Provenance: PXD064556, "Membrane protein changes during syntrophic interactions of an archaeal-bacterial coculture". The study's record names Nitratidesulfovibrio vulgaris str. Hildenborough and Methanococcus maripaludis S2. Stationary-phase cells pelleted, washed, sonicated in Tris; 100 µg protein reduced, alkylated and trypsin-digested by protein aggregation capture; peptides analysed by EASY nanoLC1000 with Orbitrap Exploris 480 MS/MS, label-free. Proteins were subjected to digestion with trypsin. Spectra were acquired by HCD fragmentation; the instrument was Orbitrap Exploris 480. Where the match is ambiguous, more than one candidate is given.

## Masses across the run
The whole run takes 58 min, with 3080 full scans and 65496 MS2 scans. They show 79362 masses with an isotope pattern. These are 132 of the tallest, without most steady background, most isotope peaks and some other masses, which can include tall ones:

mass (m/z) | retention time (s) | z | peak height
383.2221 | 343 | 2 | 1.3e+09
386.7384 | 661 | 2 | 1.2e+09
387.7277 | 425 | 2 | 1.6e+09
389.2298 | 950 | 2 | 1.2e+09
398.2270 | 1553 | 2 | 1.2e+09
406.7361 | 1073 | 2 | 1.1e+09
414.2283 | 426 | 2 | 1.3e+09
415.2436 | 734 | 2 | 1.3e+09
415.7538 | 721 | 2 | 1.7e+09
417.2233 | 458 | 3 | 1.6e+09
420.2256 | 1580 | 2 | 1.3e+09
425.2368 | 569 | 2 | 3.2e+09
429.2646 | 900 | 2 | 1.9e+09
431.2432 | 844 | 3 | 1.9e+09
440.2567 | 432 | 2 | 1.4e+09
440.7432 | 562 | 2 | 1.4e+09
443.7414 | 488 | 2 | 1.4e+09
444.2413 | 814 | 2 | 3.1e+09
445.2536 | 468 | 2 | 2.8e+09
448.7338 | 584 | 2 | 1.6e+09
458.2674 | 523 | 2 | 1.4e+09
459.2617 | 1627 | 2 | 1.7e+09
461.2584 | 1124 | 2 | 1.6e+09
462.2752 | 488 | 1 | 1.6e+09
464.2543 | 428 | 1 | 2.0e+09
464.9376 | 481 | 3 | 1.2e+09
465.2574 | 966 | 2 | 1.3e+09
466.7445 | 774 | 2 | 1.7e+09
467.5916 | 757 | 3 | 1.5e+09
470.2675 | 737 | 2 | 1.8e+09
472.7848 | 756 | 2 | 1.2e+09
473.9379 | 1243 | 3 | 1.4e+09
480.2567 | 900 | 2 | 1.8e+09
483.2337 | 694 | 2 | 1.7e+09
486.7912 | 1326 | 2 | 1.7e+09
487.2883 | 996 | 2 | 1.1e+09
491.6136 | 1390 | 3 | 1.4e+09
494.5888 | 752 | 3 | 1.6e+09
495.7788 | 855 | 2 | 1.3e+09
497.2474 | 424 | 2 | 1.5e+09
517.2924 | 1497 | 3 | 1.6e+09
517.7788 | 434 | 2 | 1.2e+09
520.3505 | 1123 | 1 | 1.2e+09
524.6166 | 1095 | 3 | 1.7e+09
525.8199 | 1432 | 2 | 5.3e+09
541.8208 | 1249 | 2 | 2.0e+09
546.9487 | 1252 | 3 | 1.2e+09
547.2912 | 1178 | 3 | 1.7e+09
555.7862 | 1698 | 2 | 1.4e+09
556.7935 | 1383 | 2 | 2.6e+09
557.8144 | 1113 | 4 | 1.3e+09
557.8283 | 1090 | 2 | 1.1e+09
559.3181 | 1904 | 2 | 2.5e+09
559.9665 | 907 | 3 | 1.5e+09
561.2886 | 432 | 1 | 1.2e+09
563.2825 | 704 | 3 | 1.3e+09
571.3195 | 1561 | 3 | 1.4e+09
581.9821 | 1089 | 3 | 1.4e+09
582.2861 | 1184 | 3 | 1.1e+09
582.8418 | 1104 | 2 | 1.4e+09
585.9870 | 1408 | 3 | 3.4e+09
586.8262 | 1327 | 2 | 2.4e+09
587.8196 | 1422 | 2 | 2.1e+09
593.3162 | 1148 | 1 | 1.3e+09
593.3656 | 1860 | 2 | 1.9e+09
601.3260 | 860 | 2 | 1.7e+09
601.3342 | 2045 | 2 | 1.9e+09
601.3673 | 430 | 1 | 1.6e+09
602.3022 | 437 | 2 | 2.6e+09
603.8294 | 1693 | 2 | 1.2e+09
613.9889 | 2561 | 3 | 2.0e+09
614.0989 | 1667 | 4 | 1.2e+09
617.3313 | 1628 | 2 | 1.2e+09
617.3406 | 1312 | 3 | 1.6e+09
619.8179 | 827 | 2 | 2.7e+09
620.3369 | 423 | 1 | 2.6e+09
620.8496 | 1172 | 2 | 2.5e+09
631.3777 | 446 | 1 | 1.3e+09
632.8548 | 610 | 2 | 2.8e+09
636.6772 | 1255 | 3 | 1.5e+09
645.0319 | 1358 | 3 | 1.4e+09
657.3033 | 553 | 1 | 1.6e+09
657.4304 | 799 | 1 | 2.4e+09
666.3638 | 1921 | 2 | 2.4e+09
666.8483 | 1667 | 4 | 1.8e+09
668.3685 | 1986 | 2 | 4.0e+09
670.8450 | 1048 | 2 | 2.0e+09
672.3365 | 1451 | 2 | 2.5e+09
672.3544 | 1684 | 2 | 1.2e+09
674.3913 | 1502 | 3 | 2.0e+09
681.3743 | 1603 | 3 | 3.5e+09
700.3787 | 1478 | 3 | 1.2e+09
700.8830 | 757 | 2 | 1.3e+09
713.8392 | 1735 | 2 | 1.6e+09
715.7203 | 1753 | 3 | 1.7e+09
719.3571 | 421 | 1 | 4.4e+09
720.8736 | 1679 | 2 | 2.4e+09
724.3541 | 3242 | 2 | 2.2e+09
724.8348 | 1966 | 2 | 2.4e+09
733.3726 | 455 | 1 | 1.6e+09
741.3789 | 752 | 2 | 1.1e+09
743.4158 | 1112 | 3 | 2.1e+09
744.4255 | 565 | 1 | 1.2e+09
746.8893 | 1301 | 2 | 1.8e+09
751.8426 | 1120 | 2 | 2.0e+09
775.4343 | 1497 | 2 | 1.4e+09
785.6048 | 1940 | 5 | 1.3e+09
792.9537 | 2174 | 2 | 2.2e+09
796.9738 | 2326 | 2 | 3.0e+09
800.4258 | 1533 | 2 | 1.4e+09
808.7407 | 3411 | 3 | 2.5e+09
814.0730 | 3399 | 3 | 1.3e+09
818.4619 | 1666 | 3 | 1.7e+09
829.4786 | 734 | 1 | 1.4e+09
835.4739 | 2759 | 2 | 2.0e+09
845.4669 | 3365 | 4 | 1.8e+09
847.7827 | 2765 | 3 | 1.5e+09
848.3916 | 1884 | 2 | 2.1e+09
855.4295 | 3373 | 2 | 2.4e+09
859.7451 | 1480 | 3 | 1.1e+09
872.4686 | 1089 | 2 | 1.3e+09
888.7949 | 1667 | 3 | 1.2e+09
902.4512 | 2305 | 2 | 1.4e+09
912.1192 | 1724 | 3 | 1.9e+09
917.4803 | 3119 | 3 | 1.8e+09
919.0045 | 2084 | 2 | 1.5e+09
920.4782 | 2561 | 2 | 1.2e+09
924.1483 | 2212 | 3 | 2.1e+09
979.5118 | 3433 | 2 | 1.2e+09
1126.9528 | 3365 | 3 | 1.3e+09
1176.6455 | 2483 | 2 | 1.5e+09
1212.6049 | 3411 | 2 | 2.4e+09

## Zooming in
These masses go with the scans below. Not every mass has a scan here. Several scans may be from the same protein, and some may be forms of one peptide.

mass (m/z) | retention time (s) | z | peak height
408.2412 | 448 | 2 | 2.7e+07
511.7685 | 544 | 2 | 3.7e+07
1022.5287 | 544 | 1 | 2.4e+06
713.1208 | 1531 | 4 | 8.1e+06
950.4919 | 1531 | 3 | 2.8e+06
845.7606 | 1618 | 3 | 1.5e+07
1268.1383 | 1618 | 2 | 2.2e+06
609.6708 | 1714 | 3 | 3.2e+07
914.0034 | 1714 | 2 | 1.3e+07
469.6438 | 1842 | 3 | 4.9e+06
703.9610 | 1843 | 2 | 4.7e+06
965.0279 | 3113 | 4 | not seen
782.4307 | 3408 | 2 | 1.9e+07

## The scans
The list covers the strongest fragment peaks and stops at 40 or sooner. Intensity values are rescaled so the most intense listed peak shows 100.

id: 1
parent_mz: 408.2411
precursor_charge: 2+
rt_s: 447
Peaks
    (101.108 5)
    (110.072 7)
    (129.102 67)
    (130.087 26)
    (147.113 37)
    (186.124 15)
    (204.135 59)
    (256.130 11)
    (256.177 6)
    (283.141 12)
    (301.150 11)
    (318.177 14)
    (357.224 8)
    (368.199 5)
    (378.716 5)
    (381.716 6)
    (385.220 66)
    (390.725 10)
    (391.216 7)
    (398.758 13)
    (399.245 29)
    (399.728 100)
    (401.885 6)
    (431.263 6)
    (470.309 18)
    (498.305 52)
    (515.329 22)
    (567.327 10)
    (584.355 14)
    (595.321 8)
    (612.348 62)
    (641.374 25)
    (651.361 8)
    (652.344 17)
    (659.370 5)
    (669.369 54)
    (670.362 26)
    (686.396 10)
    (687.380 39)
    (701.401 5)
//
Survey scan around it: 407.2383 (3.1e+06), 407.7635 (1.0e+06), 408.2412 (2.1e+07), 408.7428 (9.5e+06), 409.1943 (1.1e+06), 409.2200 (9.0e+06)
Match: RVEINGK
P(correct): 99%
Source protein: Conserved hypothetical archaeal protein (MMP1499, Q6LX53)
Peak identities:
K immonium	101.108
y1-H2O	129.102
y1-NH3	130.087
y1	147.113
y2-H2O	186.124
y2	204.135
b2	256.177
y3-NH3	301.150
y3	318.177
a3	357.224
b3	385.220
p-NH3++	399.728
y4	431.263
a4	470.309
b4	498.305
a5	584.355
b5-NH3	595.321
b5	612.348
a6	641.374
b6-H2O	651.361
b6-NH3	652.344
y6	659.370
b6	669.369

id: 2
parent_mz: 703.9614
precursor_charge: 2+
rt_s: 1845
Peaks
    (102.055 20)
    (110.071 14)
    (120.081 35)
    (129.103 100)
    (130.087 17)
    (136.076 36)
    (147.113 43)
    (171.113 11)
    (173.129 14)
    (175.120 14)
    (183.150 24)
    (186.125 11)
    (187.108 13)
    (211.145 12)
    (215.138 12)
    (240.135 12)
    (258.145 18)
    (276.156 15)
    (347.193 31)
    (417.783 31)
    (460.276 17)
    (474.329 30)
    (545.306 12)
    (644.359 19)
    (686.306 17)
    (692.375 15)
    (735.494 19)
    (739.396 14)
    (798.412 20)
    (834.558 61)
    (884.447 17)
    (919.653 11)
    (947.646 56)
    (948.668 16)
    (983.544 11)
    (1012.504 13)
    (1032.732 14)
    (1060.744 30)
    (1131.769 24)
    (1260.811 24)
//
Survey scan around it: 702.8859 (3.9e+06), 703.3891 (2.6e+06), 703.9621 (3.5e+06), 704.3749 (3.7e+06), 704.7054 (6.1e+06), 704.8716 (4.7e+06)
Match: VVRIPVAVIIAEK
P(correct): 99%
Source protein: Conserved hypothetical archaeal protein (MMP1499, Q6LX53)
Peak identities:
E immonium	102.055
y1-H2O	129.103
y1-NH3	130.087
y1	147.113
int VA	171.113
int IP-CO	183.150
int IP	211.145
y2-H2O	258.145
y2	276.156
y3	347.193
b8++	417.783
y4	460.276
b9++	474.329
b7	735.494
b8	834.558
a9	919.653
b9	947.646
a10	1032.732
b10	1060.744
b11	1131.769
b12	1260.811

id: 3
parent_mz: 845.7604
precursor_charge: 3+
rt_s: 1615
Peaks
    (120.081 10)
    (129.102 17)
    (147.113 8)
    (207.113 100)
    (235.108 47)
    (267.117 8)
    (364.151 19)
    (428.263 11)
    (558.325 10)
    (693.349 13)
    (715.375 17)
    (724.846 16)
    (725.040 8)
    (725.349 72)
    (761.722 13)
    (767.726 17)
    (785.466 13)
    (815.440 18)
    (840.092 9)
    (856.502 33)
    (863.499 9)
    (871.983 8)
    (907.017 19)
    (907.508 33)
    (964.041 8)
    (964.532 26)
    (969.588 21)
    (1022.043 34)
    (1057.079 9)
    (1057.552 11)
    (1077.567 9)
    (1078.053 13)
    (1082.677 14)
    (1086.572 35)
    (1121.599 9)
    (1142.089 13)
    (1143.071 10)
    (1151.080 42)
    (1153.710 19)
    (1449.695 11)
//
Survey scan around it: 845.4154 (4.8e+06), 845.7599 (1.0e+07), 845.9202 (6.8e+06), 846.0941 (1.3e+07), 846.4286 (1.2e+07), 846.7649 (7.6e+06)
Match: SFEEDDSSEDKIALIAARPSLNK
P(correct): 99%
Source protein: Conserved hypothetical archaeal protein (MMP1499, Q6LX53)
Peak identities:
F immonium	120.081
y1-H2O	129.102
y1	147.113
a2	207.113
b2	235.108
b3	364.151
y5	558.325
y21+++	767.726
y7	785.466
p-NH3+++	840.092
y8	856.502
y16++	863.499
y17++	907.017
y18++	964.532
y9	969.588
y19++	1022.043
y20-H2O++	1077.567
y20-NH3++	1078.053
y10	1082.677
y20++	1086.572
y21-H2O++	1142.089
y21++	1151.080
y11	1153.710

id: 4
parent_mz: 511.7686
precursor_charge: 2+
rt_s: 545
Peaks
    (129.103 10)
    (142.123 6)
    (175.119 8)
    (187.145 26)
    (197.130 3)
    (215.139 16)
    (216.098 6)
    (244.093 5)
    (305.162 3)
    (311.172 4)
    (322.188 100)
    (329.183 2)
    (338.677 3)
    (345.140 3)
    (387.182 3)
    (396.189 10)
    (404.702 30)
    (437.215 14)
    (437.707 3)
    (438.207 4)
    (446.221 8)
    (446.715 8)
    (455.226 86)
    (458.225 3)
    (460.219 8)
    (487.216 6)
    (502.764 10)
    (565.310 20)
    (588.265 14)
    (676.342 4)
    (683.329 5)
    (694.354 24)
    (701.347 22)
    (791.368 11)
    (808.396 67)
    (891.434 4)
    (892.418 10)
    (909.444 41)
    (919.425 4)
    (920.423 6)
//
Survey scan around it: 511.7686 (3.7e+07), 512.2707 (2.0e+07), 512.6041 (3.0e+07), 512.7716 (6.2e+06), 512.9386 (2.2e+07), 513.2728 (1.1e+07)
Match: ITNEKDFR
P(correct): 99%
Source protein: Conserved hypothetical archaeal protein (MMP1499, Q6LX53)
Peak identities:
y1	175.119
a2	187.145
b2-H2O	197.130
b2	215.139
int TN	216.098
int NE	244.093
y2-NH3	305.162
b3-H2O	311.172
y2	322.188
b3	329.183
y5-H2O++	338.677
int TNE	345.140
y6-NH3++	396.189
y6++	404.702
y3	437.215
y7-H2O++	446.221
y7-NH3++	446.715
y7++	455.226
b4	458.225
int NEKD	487.216
p-H2O++	502.764
y4	565.310
y5-H2O	676.342
y5	694.354
b6	701.347
y6-NH3	791.368
y6	808.396
y7-H2O	891.434
y7-NH3	892.418
y7	909.444

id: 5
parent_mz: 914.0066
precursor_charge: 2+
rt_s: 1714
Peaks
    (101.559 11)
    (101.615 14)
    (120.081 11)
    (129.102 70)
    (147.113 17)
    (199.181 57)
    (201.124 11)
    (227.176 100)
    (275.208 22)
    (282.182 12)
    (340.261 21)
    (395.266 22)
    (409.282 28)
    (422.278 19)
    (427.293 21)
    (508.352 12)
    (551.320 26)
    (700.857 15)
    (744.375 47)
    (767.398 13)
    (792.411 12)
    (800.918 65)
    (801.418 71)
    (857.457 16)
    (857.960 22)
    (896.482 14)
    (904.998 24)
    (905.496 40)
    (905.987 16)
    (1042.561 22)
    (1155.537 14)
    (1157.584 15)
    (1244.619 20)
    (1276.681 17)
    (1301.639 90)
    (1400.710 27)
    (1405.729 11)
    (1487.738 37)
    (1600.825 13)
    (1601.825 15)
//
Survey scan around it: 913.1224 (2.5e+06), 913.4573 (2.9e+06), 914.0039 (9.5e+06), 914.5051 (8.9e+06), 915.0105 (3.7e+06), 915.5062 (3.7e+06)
Match: LLLSVGSDKFTDEFKK
P(correct): 99%
Source protein: Conserved hypothetical archaeal protein (MMP1499, Q6LX53)
Peak identities:
F immonium	120.081
y1-H2O	129.102
y1	147.113
a2	199.181
int LS	201.124
b2	227.176
y2	275.208
b3	340.261
b4-H2O	409.282
y3	422.278
b4	427.293
b5-H2O	508.352
y4	551.320
y12++	700.857
y13++	744.375
y6	767.398
y14++	800.918
y14++ iso1	801.418
y15++	857.457
y15++ iso1	857.960
p-H2O++	904.998
p-H2O++ iso1	905.496
y8	1042.561
y9	1157.584
y10	1244.619
b12	1276.681
y11	1301.639
y12	1400.710
b13	1405.729
y13	1487.738
y14	1600.825
y14 iso1	1601.825

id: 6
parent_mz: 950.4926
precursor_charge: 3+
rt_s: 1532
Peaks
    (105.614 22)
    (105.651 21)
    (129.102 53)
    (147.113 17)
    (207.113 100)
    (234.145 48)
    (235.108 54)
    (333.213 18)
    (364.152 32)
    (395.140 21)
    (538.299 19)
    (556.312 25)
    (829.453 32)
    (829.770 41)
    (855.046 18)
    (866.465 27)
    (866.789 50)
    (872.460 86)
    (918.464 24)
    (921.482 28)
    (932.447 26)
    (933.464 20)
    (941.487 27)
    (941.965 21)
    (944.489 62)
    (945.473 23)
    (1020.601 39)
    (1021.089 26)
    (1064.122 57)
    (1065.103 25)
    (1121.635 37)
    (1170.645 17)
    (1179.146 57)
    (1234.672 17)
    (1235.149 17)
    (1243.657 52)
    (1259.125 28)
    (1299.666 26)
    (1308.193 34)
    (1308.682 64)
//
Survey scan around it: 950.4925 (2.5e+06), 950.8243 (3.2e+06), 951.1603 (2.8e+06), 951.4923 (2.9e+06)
Compared with scan 3, the neutral mass is about 314.20 Da heavier. The peaks in common include that scan's b2, b3 and y1. Moved by the same mass, divided by the ion's charge: scan 3's y16++ to 1020.601 (y19++ here), y17++ to 1064.122 (y20++ here), y18++ to 1121.635 (y21++ here), y19++ to 1179.146 (y22++ here), y20++ to 1243.657 (y23++ here).
Match: SFEEDDSSEDKIALIAARPSLNKVSK
P(correct): 90%
Source protein: Conserved hypothetical archaeal protein (MMP1499, Q6LX53)
Peak identities:
y1-H2O	129.102
y1	147.113
a2	207.113
y2	234.145
b2	235.108
y3	333.213
b3	364.152
y16++	855.046
y24+++	872.460
y25+++	921.482
p-H2O+++	944.489
y19++	1020.601
y20++	1064.122
y21++	1121.635
y22-NH3++	1170.645
y22++	1179.146
y23-H2O++	1234.672
y23-NH3++	1235.149
y23++	1243.657
b23++	1259.125
b24-H2O++	1299.666
y24++	1308.193
b24++	1308.682

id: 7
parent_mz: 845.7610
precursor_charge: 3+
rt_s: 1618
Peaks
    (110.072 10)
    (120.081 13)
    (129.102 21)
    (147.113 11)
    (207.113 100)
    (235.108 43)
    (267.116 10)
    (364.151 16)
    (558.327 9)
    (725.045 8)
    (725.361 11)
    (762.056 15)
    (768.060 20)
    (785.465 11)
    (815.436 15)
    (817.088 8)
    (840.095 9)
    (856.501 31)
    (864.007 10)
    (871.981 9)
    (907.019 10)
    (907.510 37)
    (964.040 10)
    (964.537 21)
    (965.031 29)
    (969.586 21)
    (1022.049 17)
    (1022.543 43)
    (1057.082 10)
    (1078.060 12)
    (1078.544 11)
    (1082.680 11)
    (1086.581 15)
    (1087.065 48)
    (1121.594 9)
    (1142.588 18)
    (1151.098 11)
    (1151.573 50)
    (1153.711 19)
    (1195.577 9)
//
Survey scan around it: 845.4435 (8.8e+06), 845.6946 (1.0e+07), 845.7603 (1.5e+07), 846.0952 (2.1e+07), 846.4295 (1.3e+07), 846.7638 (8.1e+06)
The same precursor as scan 3 and at about the same time. Shared peaks include scan 3's y9, y10, y11, y17++, y18++, y19++, y20++ and y21++.
Match: SFEEDDSSEDKIALIAARPSLNK
P(correct): 99%
Source protein: Conserved hypothetical archaeal protein (MMP1499, Q6LX53)
Peak identities:
F immonium	120.081
y1-H2O	129.102
y1	147.113
a2	207.113
b2	235.108
b3	364.151
y5	558.327
y7	785.465
p-NH3+++	840.095
y8	856.501
y17++	907.019
y18++	964.537
y18++ iso1	965.031
y9	969.586
y19++	1022.049
y20-NH3++	1078.060
y10	1082.680
y20++	1086.581
y21-NH3++	1142.588
y21++	1151.098
y11	1153.711

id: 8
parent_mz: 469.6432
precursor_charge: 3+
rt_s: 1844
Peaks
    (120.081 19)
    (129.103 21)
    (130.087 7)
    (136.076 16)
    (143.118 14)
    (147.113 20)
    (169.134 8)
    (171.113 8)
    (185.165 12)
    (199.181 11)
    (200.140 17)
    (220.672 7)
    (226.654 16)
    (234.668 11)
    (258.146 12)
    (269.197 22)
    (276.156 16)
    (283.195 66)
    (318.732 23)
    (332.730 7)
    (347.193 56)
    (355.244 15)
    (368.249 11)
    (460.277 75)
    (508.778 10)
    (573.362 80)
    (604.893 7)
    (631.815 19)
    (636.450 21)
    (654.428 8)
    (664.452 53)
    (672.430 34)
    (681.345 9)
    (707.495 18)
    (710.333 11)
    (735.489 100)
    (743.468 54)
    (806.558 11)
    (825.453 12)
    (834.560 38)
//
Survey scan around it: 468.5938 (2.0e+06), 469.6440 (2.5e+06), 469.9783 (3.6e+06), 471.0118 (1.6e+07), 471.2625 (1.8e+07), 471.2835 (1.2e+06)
The same neutral mass as scan 2, in a different charge state and at about the same time. The peaks in common include that scan's b7, b8, y1, y2, y3 and y4.
Match: VVRIPVAVIIAEK
P(correct): 99%
Source protein: Conserved hypothetical archaeal protein (MMP1499, Q6LX53)
Peak identities:
y1-H2O	129.103
y1-NH3	130.087
int VA-CO	143.118
y1	147.113
int VA	171.113
b4++	234.668
y2-H2O	258.146
y2	276.156
b5++	283.195
b6++	332.730
y3	347.193
b3	355.244
b7++	368.249
y4	460.277
y5	573.362
y11++	604.893
y12++	654.428
b6	664.452
y6	672.430
a7	707.495
b7	735.489
y7	743.468
a8	806.558
b8	834.560

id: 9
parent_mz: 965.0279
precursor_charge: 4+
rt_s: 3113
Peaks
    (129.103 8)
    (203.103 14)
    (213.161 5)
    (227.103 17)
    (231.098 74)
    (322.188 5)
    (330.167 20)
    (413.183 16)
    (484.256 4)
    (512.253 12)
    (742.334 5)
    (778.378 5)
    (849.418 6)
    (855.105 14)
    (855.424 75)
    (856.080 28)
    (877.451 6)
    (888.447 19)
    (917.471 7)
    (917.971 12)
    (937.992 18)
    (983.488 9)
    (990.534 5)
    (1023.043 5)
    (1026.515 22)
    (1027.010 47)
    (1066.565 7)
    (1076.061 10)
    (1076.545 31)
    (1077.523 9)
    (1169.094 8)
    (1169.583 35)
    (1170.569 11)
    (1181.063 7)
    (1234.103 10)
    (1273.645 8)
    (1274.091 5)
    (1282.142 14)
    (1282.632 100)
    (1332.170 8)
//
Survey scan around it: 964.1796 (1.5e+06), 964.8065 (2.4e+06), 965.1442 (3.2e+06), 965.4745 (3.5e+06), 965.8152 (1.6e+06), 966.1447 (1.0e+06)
Match: VLLELDVPLKEFSEISGIPYSTLYKITNEKDFR
P(correct): 60%
Source protein: Conserved hypothetical archaeal protein (MMP1499, Q6LX53), if the peptide is right
Peak identities:
b2	213.161
y2	322.188
y15++	937.992
y17++	1023.043
y18++	1066.565
Likely co-fragmented peptide: TEVPEWVSMSAEDIEAKIVEMAKDGK (3+), giving b2 231.098, b3 330.167, y7 778.378, y8 877.451, y9 990.534

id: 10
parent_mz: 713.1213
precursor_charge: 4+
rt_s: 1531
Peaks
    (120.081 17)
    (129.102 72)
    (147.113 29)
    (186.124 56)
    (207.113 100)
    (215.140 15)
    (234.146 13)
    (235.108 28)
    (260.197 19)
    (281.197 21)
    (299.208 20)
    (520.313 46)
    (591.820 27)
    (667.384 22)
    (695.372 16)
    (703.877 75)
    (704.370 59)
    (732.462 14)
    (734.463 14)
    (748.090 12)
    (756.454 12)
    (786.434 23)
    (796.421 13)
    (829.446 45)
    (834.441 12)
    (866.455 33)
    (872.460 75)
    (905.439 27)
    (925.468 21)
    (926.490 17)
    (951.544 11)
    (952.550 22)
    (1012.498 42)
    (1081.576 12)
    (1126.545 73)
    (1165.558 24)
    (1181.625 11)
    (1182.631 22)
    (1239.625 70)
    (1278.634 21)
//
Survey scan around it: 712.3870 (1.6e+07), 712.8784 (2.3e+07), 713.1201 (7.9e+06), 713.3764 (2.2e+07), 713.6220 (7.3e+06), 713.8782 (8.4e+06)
The same neutral mass as scan 6, at another charge and at about the same time. Shared peaks include that scan's b2, y1, y2 and y24+++.
Match: SFEEDDSSEDKIALIAARPSLNKVSK
P(correct): 90%
Source protein: Conserved hypothetical archaeal protein (MMP1499, Q6LX53)
Peak identities:
F immonium	120.081
y1-H2O	129.102
y1	147.113
a2	207.113
y2	234.146
b2	235.108
y14++	734.463
y21+++	748.090
y22+++	786.434
y23+++	829.446
y24+++	872.460
Likely co-fragmented peptide: GKLNSEEFPYLK (2+), giving b2 186.124, y2 260.197, b3 299.208, y4 520.313, y5 667.384, b8 905.439, y7 925.468, y8 1012.498, y9 1126.545, b10 1165.558, y10 1239.625

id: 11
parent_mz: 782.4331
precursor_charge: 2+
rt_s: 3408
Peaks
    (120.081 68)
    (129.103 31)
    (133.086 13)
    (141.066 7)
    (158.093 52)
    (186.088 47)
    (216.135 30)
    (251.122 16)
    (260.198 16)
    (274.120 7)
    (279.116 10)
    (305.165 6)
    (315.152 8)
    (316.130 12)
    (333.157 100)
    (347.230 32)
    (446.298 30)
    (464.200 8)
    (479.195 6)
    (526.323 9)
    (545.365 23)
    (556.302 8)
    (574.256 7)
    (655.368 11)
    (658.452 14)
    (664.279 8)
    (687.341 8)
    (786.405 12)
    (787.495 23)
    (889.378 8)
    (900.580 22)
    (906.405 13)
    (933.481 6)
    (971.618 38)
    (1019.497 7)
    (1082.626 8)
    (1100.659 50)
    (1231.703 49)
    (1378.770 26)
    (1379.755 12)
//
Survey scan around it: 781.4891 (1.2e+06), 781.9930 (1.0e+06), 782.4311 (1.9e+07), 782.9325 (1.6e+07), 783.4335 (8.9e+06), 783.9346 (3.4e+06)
Match: NAFMEALEIVVSKI
P(correct): 99%
Source protein: Conserved hypothetical archaeal protein (MMP1499, Q6LX53)
Peak identities:
F immonium	120.081
a2	158.093
b2	186.088
int SK	216.135
int FM-CO	251.122
y2	260.198
int FM	279.116
a3	305.165
b3-NH3	316.130
b3	333.157
y3	347.230
y4	446.298
b4	464.200
int AFME	479.195
y5	545.365
y6	658.452
b6	664.279
y7	787.495
b8-NH3	889.378
y8	900.580
b8	906.405
y9	971.618
b9	1019.497
y10	1100.659
y11	1231.703
y12	1378.770

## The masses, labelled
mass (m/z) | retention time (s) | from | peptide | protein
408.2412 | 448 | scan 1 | RVEINGK | Conserved hypothetical archaeal protein (Q6LX53)
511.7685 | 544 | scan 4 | ITNEKDFR | Conserved hypothetical archaeal protein (Q6LX53)
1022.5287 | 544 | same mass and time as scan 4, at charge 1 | ITNEKDFR | Conserved hypothetical archaeal protein (Q6LX53)
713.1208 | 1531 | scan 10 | SFEEDDSSEDKIALIAARPSLNKVSK | Conserved hypothetical archaeal protein (Q6LX53)
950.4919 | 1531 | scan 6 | SFEEDDSSEDKIALIAARPSLNKVSK | Conserved hypothetical archaeal protein (Q6LX53)
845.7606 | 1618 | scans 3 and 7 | SFEEDDSSEDKIALIAARPSLNK | Conserved hypothetical archaeal protein (Q6LX53)
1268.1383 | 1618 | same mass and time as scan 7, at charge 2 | SFEEDDSSEDKIALIAARPSLNK | Conserved hypothetical archaeal protein (Q6LX53)
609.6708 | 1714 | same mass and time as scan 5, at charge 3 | LLLSVGSDKFTDEFKK | Conserved hypothetical archaeal protein (Q6LX53)
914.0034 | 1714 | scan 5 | LLLSVGSDKFTDEFKK | Conserved hypothetical archaeal protein (Q6LX53)
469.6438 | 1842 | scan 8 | VVRIPVAVIIAEK | Conserved hypothetical archaeal protein (Q6LX53)
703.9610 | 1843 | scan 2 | VVRIPVAVIIAEK | Conserved hypothetical archaeal protein (Q6LX53)
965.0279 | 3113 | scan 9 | VLLELDVPLKEFSEISGIPYSTLYKITNEKDFR (uncertain) | Conserved hypothetical archaeal protein (Q6LX53), if the peptide is right
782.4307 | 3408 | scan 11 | NAFMEALEIVVSKI | Conserved hypothetical archaeal protein (Q6LX53)

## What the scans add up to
- Scans 1, 2, 3, 4, 5, 6, 7, 8, 10 and 11: 7 peptides of Conserved hypothetical archaeal protein (MMP1499, Q6LX53). These scans cover residues 7-22, 48-55, 68-93, 95-101 and 144-170 of its 170 residues. Scan 9 may belong here too.